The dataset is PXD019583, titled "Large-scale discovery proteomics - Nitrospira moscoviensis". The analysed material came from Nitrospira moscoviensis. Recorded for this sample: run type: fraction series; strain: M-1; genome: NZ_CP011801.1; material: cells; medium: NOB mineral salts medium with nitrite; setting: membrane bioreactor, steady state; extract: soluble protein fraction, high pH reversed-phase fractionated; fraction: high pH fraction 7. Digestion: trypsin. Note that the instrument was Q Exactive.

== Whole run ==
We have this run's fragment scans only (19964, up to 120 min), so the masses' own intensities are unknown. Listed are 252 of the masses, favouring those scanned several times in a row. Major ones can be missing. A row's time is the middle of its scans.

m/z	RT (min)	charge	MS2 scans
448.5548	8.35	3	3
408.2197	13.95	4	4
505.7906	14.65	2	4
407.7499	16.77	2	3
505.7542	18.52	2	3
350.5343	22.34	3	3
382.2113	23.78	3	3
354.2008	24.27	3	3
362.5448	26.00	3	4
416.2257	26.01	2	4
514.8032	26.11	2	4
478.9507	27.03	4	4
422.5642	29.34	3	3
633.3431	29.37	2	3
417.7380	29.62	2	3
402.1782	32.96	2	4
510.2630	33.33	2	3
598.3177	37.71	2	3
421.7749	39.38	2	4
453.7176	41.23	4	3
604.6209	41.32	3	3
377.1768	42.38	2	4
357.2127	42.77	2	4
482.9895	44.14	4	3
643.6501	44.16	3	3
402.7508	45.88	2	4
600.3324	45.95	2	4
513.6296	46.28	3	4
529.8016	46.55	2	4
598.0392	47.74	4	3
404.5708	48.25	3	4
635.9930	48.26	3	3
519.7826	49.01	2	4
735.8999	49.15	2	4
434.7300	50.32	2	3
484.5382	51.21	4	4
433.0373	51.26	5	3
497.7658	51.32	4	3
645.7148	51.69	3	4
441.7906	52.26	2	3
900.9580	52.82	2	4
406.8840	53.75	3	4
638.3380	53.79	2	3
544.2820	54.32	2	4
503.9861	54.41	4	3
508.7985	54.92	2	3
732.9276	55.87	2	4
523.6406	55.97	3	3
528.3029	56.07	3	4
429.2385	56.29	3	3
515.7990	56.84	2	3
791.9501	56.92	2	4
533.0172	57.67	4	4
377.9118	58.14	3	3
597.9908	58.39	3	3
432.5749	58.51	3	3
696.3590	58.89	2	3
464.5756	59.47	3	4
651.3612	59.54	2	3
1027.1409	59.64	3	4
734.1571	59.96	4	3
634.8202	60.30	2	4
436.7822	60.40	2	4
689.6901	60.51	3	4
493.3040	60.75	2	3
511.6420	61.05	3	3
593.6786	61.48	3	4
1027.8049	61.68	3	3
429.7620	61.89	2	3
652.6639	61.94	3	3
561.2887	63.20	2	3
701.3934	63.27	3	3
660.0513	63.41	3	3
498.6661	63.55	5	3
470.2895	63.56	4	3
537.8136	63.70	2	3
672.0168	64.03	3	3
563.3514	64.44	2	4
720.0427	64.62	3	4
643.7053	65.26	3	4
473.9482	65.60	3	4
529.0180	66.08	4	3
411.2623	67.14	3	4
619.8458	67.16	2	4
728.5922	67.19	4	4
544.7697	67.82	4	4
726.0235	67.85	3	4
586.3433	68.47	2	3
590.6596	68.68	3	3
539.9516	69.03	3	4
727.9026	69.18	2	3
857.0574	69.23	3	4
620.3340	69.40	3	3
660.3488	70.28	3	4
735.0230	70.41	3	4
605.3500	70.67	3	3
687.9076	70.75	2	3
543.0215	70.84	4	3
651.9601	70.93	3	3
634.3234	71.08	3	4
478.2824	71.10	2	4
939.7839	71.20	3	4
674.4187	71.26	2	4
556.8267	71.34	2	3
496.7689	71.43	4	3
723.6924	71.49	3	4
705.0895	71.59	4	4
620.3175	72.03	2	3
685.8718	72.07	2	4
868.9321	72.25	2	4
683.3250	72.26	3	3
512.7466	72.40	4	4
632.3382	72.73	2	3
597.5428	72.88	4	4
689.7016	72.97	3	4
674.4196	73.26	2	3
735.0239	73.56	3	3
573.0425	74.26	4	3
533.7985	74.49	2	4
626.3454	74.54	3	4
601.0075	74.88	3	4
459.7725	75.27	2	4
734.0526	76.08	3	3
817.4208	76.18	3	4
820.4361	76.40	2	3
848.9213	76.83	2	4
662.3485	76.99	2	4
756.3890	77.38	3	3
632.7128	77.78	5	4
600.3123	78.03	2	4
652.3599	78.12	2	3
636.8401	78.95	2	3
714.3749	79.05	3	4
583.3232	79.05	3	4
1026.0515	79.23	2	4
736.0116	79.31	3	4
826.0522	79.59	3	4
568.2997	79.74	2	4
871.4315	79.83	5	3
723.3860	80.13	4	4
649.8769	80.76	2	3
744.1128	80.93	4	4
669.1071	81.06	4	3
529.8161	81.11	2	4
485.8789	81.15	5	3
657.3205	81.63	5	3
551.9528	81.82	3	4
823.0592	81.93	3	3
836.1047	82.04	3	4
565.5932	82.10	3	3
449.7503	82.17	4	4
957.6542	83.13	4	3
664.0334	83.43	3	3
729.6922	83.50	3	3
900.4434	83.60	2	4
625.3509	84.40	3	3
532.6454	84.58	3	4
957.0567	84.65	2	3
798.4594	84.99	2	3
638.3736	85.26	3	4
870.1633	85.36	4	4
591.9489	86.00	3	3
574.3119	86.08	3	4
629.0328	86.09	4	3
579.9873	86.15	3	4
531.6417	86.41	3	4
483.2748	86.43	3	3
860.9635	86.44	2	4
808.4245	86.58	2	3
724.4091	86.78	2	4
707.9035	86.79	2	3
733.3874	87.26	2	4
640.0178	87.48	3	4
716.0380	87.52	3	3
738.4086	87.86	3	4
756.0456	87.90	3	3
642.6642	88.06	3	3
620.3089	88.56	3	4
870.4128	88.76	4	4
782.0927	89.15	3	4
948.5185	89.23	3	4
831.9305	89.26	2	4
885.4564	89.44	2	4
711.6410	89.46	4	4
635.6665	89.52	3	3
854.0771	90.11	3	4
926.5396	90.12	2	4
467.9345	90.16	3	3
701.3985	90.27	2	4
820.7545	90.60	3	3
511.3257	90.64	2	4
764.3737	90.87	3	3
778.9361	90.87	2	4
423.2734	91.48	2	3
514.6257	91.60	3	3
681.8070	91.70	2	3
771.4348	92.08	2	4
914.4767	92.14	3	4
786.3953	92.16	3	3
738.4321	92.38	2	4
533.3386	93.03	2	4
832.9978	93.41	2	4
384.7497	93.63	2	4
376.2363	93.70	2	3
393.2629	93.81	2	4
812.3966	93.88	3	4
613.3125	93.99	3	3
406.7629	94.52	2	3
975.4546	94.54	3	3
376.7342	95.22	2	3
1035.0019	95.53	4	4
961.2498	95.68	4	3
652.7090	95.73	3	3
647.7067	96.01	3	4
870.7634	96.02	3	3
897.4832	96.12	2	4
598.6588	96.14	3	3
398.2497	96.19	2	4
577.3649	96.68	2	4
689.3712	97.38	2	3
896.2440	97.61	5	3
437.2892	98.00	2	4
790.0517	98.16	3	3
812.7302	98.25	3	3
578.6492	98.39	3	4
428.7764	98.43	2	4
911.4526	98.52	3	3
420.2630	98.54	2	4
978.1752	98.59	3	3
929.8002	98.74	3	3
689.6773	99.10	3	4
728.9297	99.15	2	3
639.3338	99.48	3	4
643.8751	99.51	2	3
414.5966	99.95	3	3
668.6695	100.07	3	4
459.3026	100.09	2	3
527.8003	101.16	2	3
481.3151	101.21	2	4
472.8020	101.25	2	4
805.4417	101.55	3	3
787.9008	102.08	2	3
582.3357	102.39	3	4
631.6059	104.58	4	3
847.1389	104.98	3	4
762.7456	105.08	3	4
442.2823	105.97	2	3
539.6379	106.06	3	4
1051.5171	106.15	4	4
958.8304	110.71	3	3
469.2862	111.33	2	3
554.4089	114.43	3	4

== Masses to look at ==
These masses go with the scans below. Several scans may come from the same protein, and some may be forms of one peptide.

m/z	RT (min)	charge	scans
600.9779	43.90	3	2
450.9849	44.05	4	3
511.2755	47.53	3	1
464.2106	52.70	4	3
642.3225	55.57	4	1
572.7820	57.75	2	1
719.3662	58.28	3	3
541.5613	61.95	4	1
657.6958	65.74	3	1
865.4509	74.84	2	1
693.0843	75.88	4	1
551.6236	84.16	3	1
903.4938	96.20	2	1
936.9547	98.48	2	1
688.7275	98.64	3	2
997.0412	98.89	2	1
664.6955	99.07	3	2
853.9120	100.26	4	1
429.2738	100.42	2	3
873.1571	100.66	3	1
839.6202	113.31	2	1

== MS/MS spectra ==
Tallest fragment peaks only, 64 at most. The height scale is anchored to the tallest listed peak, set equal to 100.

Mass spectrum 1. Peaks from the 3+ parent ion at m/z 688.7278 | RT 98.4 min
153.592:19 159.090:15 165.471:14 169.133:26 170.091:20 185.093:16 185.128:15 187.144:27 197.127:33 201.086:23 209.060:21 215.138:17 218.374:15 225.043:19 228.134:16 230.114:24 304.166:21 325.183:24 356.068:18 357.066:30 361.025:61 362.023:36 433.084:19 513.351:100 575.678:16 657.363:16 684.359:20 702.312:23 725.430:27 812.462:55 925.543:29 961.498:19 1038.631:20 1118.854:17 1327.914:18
Proposed peptide: LTQIAEAVEALISPDPLRK (90%)
From: Type I restriction enzyme endonuclease subunit (NITMOv2_1464, A0A0K2GA96)
Fragment assignments: 513.351 = y4; 725.430 = y6; 812.462 = y7; 925.543 = y8; 1038.631 = y9; 215.138 = b2; 197.127 = b2-H2O; 325.183 = b3-H2O; 187.144 = a2

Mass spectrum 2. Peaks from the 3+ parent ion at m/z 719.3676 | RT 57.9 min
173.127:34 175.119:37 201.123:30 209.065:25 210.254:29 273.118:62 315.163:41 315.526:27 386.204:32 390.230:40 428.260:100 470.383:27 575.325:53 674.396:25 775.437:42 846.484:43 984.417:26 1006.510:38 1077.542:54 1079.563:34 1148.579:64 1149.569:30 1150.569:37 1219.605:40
Proposed peptide: ISNAVVESHAAAC[+57.0215]ATVFPGVR (99%)
From: Divalent-cation tolerance protein CutA (Modular protein) (NITMOv2_4163, A0A0K2GHU8)
Fragment assignments: 175.119 = y1; 428.260 = y4; 575.325 = y5; 674.396 = y6; 775.437 = y7; 846.484 = y8; 1006.510 = y9; 1077.542 = y10; 1148.579 = y11; 1219.605 = y12; 201.123 = b2; 315.163 = b3; 386.204 = b4; 1079.563 = b11; 1150.569 = b12; 173.127 = a2; 273.118 = SNA internal

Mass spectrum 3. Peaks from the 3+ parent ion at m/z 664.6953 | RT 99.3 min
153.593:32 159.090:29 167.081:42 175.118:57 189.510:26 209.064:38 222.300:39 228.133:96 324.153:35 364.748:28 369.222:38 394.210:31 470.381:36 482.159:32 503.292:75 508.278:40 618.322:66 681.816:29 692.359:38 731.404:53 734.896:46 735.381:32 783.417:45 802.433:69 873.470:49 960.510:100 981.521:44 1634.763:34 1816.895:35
Proposed peptide: LNPSLPPEAISAAIDQLSR (90%)
From: Type I restriction enzyme endonuclease subunit (NITMOv2_1464, A0A0K2GA96)
Fragment assignments: 175.118 = y1; 503.292 = y4; 618.322 = y5; 731.404 = y6; 802.433 = y7; 873.470 = y8; 960.510 = y9; 228.133 = b2; 394.210 = b4-H2O; 508.278 = b5-NH3; 324.153 = PPE internal

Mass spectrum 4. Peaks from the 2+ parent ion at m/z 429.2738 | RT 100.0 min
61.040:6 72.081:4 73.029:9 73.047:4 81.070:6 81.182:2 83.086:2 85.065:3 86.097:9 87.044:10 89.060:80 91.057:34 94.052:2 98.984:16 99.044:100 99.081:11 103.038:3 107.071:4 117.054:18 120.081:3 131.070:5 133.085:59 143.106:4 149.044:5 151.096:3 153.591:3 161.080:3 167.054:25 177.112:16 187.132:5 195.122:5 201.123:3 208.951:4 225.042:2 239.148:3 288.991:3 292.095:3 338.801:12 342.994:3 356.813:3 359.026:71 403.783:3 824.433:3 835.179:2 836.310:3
Proposed peptide: no peptide assigned

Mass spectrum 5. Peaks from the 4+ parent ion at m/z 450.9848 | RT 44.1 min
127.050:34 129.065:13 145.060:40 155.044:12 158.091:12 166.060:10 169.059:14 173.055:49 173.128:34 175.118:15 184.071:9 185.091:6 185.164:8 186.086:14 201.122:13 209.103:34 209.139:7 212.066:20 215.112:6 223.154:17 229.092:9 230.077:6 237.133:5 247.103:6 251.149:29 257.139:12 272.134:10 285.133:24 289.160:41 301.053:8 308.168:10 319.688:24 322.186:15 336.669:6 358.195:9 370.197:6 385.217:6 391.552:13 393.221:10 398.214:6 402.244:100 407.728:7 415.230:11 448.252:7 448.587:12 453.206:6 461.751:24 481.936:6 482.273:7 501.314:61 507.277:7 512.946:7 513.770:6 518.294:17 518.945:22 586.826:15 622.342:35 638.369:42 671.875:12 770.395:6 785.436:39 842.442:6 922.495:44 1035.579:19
Proposed peptide: DGGQTVAHLHFHVLGGR (99%)
From: Putative HIT-like protein (NITMOv2_0845, A0A0K2G8L1)
Fragment assignments: 175.118 = y1; 289.160 = y3; 402.244 = y4; 501.314 = y5; 638.369 = y6; 319.688 = y6++; 785.436 = y7; 393.221 = y7++; 922.495 = y8; 461.751 = y8++; 308.168 = y8+++; 1035.579 = y9; 518.294 = y9++; 586.826 = y10++; 391.552 = y10+++; 622.342 = y11++; 415.230 = y11+++; 671.875 = y12++; 448.252 = y12+++; 481.936 = y13+++; 173.055 = b2; 230.077 = b3; 158.091 = y1-NH3; 215.112 = y2-NH3; 272.134 = y3-NH3; 385.217 = y4-NH3; 155.044 = b2-H2O; 212.066 = b3-H2O; 145.060 = a2; 173.128 = TV-CO internal; 186.086 = GQ internal; 201.122 = TV internal; 209.103 = AH internal; 209.139 = HV-CO internal; 223.154 = HL-CO internal; 237.133 = HV internal; 251.149 = HL internal; 257.139 = HF-CO internal; 285.133 = HF internal; 322.186 = AHL internal; 398.214 = LHF internal; 482.273 = y13+++ 13C

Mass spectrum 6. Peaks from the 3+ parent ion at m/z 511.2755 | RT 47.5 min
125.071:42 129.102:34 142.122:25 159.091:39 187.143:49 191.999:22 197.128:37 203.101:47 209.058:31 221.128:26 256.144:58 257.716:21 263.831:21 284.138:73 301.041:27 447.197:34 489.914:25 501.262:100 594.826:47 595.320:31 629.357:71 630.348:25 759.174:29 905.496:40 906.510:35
Proposed peptide: LTEPWYIKPQEK (90%)
From: Putative NiFe hydrogenase large subunit (NITMOv2_1640, A0A088NAA0)
Fragment assignments: 501.262 = y4; 629.357 = y5; 905.496 = y7; 594.826 = y9++; 129.102 = y1-H2O; 197.128 = b2-H2O; 187.143 = a2; 159.091 = imm(W)

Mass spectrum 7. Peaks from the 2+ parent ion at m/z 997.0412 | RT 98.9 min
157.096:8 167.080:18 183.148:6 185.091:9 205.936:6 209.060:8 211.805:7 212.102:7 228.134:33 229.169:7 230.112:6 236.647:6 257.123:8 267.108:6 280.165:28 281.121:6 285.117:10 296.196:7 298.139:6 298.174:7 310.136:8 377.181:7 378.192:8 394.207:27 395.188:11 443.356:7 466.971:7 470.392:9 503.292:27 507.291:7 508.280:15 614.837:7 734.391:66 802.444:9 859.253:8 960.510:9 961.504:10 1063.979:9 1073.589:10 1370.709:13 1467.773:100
Proposed peptide: LNPSLPPEAISAAIDQLSR selected as M+1 (90%)
From: Type I restriction enzyme endonuclease subunit (NITMOv2_1464, A0A0K2GA96)
Fragment assignments: 503.292 = y4; 802.444 = y7; 960.510 = y9; 1073.589 = y10; 1467.773 = y14; 734.391 = y14++; 228.134 = b2; 394.207 = b4-H2O; 395.188 = b4-NH3; 507.291 = b5-H2O; 508.280 = b5-NH3; 157.096 = PS-CO internal; 167.080 = PS-H2O internal; 185.091 = PS internal; 212.102 = NP internal; 230.112 = SAA internal; 280.165 = PSL-H2O internal; 298.139 = PEA internal; 298.174 = PSL internal

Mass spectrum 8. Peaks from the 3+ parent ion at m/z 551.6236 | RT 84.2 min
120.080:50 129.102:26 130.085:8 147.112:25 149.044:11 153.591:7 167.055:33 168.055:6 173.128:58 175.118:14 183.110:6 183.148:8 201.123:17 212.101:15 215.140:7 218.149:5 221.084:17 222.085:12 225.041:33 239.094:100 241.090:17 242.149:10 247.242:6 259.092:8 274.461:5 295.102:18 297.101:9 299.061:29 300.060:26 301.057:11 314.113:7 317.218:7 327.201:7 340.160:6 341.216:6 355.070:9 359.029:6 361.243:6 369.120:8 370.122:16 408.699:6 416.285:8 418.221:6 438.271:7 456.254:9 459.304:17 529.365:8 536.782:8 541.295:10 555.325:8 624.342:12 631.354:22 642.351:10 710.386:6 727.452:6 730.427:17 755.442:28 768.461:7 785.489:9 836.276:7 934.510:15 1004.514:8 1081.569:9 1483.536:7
Proposed peptide: SLEEIFGFVGDGVKR (99%)
From: phosphoglycolate phosphatase (NITMOv2_4604, A0A0K2GJ61)
Fragment assignments: 175.118 = y1; 459.304 = y4; 631.354 = y6; 730.427 = y7; 934.510 = y9; 1081.569 = y10; 541.295 = y10++; 201.123 = b2; 183.110 = b2-H2O; 1004.514 = b9-H2O; 173.128 = a2; 120.080 = imm(F)
Probably co-isolated: ARLDVSLLQQLVVAK/3 at m/z 551.67, with 147.112 = y1; 218.149 = y2; 317.218 = y3; 416.285 = y4; 456.254 = b4; 555.325 = b5; 755.442 = b7; 785.489 = y7

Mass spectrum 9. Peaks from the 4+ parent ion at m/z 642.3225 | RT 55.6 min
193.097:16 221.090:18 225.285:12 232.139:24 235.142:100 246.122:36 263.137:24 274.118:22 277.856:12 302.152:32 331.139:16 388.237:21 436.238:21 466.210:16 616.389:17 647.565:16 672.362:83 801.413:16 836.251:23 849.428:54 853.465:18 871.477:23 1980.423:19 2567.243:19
Proposed peptide: YVSWGYLPHEDKYQKPTIEGR (60%)
From: Putative NiFe hydrogenase large subunit (NITMOv2_1640, A0A088NAA0), if the peptide is right
Fragment assignments: 232.139 = y2; 672.362 = y6; 849.428 = y14++; 263.137 = b2; 235.142 = a2; 193.097 = GY-CO internal; 221.090 = GY internal; 246.122 = SW-CO internal; 274.118 = SW internal; 331.139 = SWG internal

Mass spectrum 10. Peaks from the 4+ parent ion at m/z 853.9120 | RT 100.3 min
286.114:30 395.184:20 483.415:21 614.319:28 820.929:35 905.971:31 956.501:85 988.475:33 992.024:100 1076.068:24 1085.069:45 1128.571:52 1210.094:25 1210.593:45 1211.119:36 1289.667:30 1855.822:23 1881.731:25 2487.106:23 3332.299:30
Proposed peptide: GNNVTDFSGTYSWATAVSHTELGRLEAGPFAR selected as M+1 (90%)
From: Putative NiFe hydrogenase large subunit (NITMOv2_1640, A0A088NAA0)
Fragment assignments: 820.929 = y15++; 905.971 = y17++; 956.501 = y18++; 992.024 = y19++; 1085.069 = y20++; 1128.571 = y21++; 1210.094 = y22++; 286.114 = b3; 1076.068 = y20-H2O++; 1210.593 = y22++ 13C

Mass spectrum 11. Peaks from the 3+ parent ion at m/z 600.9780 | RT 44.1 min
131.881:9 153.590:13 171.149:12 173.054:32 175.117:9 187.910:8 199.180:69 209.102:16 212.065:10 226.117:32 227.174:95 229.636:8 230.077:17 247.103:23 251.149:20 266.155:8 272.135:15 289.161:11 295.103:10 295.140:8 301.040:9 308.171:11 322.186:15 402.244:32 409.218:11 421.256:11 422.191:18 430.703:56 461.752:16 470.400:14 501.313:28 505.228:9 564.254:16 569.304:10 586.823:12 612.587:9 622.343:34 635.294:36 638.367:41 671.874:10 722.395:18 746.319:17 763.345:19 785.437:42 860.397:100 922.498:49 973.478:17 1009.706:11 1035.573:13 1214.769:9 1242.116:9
The same neutral mass as scan 5, at another charge and at about the same time. The peaks in common include that scan's y6, y7, y8, y8++, y9, y10++, y11++ and y12++.
Proposed peptide: DGGQTVAHLHFHVLGGR (99%)
From: Putative HIT-like protein (NITMOv2_0845, A0A0K2G8L1)
Fragment assignments: 175.117 = y1; 289.161 = y3; 402.244 = y4; 501.313 = y5; 638.367 = y6; 785.437 = y7; 922.498 = y8; 461.752 = y8++; 1035.573 = y9; 586.823 = y10++; 622.343 = y11++; 671.874 = y12++; 722.395 = y13++; 173.054 = b2; 230.077 = b3; 272.135 = y3-NH3; 212.065 = b3-H2O; 308.171 = VAH internal; 322.186 = AHL internal; 409.218 = TVAH internal; 421.256 = VAHL internal; 422.191 = HFH internal

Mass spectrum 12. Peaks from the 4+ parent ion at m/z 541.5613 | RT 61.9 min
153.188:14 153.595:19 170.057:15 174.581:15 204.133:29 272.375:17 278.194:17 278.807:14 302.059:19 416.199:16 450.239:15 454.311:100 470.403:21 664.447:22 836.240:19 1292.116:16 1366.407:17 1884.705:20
Proposed peptide: RLIAPLEGTAVHTSLQSALGK selected as M+1 (60%)
From: Putative Transcriptional regulator (NITMOv2_1498, A0A0K2GAP2), if the peptide is right
Fragment assignments: 204.133 = y2; 454.311 = b4; 664.447 = b6

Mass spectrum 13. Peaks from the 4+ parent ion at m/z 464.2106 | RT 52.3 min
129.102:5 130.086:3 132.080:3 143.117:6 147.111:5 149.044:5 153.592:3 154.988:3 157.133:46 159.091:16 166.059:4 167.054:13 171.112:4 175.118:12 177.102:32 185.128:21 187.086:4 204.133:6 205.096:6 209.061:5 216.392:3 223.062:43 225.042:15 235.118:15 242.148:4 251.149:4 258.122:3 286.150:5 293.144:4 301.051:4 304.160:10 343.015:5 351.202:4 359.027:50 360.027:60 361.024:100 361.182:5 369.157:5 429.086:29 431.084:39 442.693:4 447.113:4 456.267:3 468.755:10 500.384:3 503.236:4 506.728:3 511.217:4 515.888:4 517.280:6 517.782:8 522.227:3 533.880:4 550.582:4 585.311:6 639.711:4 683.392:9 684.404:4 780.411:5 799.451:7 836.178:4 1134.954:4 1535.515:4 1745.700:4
Proposed peptide: none found

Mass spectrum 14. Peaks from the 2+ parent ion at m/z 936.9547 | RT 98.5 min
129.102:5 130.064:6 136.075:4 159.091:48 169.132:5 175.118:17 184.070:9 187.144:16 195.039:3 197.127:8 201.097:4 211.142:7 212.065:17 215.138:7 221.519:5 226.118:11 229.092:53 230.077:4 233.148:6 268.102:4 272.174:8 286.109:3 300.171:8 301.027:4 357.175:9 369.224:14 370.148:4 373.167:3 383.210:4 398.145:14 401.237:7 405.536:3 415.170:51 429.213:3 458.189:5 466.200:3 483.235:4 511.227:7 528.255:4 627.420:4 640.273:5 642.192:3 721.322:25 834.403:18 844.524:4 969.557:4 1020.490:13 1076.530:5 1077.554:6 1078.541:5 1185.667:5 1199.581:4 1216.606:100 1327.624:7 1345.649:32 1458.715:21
Proposed peptide: NNWLEPVWLGC[+57.0215]SLER (99%)
From: Putative NiFe hydrogenase large subunit (NITMOv2_1640, A0A088NAA0)
Fragment assignments: 175.118 = y1; 721.322 = y6; 834.403 = y7; 1020.490 = y8; 1216.606 = y10; 1345.649 = y11; 1458.715 = y12; 229.092 = b2; 415.170 = b3; 528.255 = b4; 1199.581 = y10-NH3; 1327.624 = y11-H2O; 212.065 = b2-NH3; 398.145 = b3-NH3; 511.227 = b4-NH3; 640.273 = b5-NH3; 201.097 = a2; 169.132 = PV-CO internal; 197.127 = PV internal; 272.174 = WL-CO internal; 300.171 = WL internal; 429.213 = WLE internal; 159.091 = imm(W)

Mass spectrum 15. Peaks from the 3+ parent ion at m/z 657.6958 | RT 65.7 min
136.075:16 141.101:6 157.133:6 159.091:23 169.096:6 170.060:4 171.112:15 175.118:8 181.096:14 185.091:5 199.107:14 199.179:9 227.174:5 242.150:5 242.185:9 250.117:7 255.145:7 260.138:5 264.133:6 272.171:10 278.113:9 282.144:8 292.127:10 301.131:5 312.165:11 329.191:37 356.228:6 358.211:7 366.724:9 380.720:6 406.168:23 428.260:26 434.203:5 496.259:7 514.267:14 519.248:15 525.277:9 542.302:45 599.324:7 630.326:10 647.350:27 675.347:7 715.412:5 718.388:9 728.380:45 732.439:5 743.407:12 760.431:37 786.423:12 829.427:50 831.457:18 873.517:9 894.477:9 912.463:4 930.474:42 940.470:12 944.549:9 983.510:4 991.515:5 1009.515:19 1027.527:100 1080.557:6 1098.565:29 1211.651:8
Proposed peptide: IKNYQIIAPTTWNVGPR (99%)
From: Putative NiFe hydrogenase large subunit (NITMOv2_1640, A0A088NAA0)
Fragment assignments: 175.118 = y1; 272.171 = y2; 329.191 = y3; 428.260 = y4; 542.302 = y5; 728.380 = y6; 829.427 = y7; 930.474 = y8; 1027.527 = y9; 514.267 = y9++; 1098.565 = y10; 1211.651 = y11; 242.185 = b2; 356.228 = b3; 647.350 = b5; 760.431 = b6; 380.720 = b6++; 873.517 = b7; 944.549 = b8; 255.145 = y2-NH3; 312.165 = y3-NH3; 525.277 = y5-NH3; 912.463 = y8-H2O; 1009.515 = y9-H2O; 1080.557 = y10-H2O; 718.388 = y13-NH3++; 630.326 = b5-NH3; 743.407 = b6-NH3; 732.439 = a6; 141.101 = AP-CO internal; 169.096 = AP internal; 171.112 = PT-CO internal; 181.096 = PT-H2O internal; 199.107 = PT internal; 199.179 = II-CO internal; 227.174 = II internal; 242.150 = QI internal; 250.117 = NY-CO internal; 264.133 = YQ-CO internal; 278.113 = NY internal; 292.127 = YQ internal; 301.131 = WN internal; 406.168 = NYQ internal; 136.075 = imm(Y); 159.091 = imm(W)

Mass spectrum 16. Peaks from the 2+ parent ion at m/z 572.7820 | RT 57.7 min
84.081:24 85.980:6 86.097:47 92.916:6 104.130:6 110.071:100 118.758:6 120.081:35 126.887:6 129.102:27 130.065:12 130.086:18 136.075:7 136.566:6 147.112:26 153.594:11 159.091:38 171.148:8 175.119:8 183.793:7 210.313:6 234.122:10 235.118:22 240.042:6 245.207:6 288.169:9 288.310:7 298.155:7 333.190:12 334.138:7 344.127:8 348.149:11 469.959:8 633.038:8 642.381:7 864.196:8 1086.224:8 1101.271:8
Proposed peptide: HPMDFALWK (40%)
From: Cysteine--tRNA ligase (cysS, A0A0K2GIP6), if the peptide is right
Fragment assignments: 147.112 = y1; 333.190 = y2; 235.118 = b2; 129.102 = y1-H2O; 130.086 = y1-NH3; 348.149 = b3-H2O; 334.138 = DFA internal; 344.127 = PMD internal; 84.081 = imm(K-NH3); 86.097 = imm(L/I); 110.071 = imm(H); 120.081 = imm(F); 159.091 = imm(W)

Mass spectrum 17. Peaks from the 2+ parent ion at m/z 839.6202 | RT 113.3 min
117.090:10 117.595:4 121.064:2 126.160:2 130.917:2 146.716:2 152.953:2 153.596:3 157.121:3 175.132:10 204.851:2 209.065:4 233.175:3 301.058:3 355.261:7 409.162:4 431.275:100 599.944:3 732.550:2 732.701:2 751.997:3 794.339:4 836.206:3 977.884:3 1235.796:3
Proposed peptide: unknown

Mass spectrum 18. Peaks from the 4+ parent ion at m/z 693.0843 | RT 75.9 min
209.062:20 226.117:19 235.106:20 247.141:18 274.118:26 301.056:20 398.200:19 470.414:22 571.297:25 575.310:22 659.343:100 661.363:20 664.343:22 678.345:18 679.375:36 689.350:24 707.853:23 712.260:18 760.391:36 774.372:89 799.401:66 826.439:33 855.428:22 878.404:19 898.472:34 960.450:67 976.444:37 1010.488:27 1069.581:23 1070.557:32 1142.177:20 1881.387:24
Proposed peptide: AKGNNVTDFSGTYSWATAVSHTELGR (90%)
From: Putative NiFe hydrogenase large subunit (NITMOv2_1640, A0A088NAA0)
Fragment assignments: 575.310 = y5; 799.401 = y7; 898.472 = y8; 1070.557 = y10; 571.297 = y11++; 664.343 = y12++; 707.853 = y13++

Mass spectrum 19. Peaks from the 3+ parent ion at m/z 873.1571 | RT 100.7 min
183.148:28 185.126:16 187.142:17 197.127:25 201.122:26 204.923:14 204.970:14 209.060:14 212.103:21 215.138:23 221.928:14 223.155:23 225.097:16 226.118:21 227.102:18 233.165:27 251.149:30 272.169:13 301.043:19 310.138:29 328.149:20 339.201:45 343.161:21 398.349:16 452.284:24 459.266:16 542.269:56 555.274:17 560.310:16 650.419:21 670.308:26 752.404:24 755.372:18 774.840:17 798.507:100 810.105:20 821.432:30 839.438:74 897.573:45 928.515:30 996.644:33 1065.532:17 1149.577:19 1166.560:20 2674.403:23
Proposed peptide: HLYQPLSPETINDLVVPLQIVTK (90%)
From: Glycosyl transferase family 2 (NITMOv2_3396, A0A0K2GFP9)
Fragment assignments: 798.507 = y7; 897.573 = y8; 996.644 = y9; 251.149 = b2; 542.269 = b4; 752.404 = b6; 839.438 = b7; 1065.532 = b9; 821.432 = b7-H2O; 223.155 = a2; 310.138 = PET-H2O internal; 328.149 = PET internal; 339.201 = QPL internal; 343.161 = IND internal; 452.284 = PLQI internal; 555.274 = PETIN internal

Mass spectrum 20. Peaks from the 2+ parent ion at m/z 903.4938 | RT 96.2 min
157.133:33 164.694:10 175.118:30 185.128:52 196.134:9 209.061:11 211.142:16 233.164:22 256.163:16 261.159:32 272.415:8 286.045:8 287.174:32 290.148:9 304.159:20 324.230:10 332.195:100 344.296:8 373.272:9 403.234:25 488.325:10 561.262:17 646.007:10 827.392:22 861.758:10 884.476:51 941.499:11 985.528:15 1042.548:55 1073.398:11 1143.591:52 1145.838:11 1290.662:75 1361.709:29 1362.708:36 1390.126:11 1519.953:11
Proposed peptide: ALFLAFTGTPLIAGEER (99%)
From: Type I restriction enzyme endonuclease subunit (NITMOv2_1464, A0A0K2GA96)
Fragment assignments: 175.118 = y1; 304.159 = y2; 561.262 = y5; 884.476 = y8; 985.528 = y9; 1042.548 = y10; 1143.591 = y11; 1290.662 = y12; 1361.709 = y13; 185.128 = b2; 332.195 = b3; 157.133 = a2; 211.142 = PL internal; 233.164 = LF-CO internal; 261.159 = LF internal; 324.230 = PLI internal; 1362.708 = y13 13C

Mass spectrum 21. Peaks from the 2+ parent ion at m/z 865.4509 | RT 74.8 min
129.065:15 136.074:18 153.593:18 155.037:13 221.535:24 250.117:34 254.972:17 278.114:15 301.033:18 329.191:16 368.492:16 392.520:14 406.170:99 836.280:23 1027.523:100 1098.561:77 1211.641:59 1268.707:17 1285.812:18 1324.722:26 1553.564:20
Compared with scan 15, this peptide measures about 241.18 Da lighter. Shared peaks include scan 15's y3, y9, y10 and y11. Shifted by that mass: scan 15's b5 to 406.170 (b3 here).
Proposed peptide: NYQIIAPTTWNVGPR (90%)
From: Putative NiFe hydrogenase large subunit (NITMOv2_1640, A0A088NAA0)
Fragment assignments: 329.191 = y3; 1027.523 = y9; 1098.561 = y10; 1211.641 = y11; 1324.722 = y12; 278.114 = b2; 406.170 = b3; 250.117 = a2; 136.074 = imm(Y)

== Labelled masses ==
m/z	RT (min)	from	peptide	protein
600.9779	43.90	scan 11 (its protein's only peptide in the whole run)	DGGQTVAHLHFHVLGGR	Putative HIT-like protein (A0A0K2G8L1) (rests on one peptide)
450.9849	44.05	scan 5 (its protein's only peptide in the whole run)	DGGQTVAHLHFHVLGGR	Putative HIT-like protein (A0A0K2G8L1) (rests on one peptide)
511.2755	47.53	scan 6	LTEPWYIKPQEK	Putative NiFe hydrogenase large subunit (A0A088NAA0)
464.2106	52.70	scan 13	not assigned	-
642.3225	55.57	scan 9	YVSWGYLPHEDKYQKPTIEGR (uncertain)	Putative NiFe hydrogenase large subunit (A0A088NAA0), if the peptide is right
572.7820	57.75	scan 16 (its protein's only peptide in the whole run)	HPMDFALWK (only a guess)	cysS, if the peptide is right (rests on one peptide)
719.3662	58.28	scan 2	ISNAVVESHAAAC[+57.0215]ATVFPGVR	Divalent-cation tolerance protein CutA (Modular protein) (A0A0K2GHU8)
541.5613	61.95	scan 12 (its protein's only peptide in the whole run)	RLIAPLEGTAVHTSLQSALGK selected as M+1 (uncertain)	Putative Transcriptional regulator (A0A0K2GAP2), if the peptide is right (rests on one peptide)
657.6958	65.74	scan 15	IKNYQIIAPTTWNVGPR	Putative NiFe hydrogenase large subunit (A0A088NAA0)
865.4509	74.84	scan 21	NYQIIAPTTWNVGPR	Putative NiFe hydrogenase large subunit (A0A088NAA0)
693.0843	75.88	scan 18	AKGNNVTDFSGTYSWATAVSHTELGR	Putative NiFe hydrogenase large subunit (A0A088NAA0)
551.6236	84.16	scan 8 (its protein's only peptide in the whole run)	SLEEIFGFVGDGVKR	phosphoglycolate phosphatase (A0A0K2GJ61) (rests on one peptide)
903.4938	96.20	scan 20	ALFLAFTGTPLIAGEER	Type I restriction enzyme endonuclease subunit (A0A0K2GA96)
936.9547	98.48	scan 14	NNWLEPVWLGC[+57.0215]SLER	Putative NiFe hydrogenase large subunit (A0A088NAA0)
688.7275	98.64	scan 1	LTQIAEAVEALISPDPLRK	Type I restriction enzyme endonuclease subunit (A0A0K2GA96)
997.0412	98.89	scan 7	LNPSLPPEAISAAIDQLSR selected as M+1	Type I restriction enzyme endonuclease subunit (A0A0K2GA96)
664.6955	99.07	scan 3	LNPSLPPEAISAAIDQLSR	Type I restriction enzyme endonuclease subunit (A0A0K2GA96)
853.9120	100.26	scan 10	GNNVTDFSGTYSWATAVSHTELGRLEAGPFAR selected as M+1	Putative NiFe hydrogenase large subunit (A0A088NAA0)
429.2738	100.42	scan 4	not assigned	-
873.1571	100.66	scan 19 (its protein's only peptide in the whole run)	HLYQPLSPETINDLVVPLQIVTK	Glycosyl transferase family 2 (A0A0K2GFP9) (rests on one peptide)
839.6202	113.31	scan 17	not assigned	-

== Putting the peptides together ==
- Scans 1, 3, 7 and 20: 3 peptides of Type I restriction enzyme endonuclease subunit (NITMOv2_1464, A0A0K2GA96). These scans cover residues 61-79, 420-436 and 763-781 of its 1060 residues.
- Scans 6, 10, 14, 15, 18 and 21: 6 peptides of Putative NiFe hydrogenase large subunit (NITMOv2_1640, A0A088NAA0). These scans cover residues 196-210, 328-361, 419-430 and 456-472 of its 531 residues. Scan 9 may belong here too.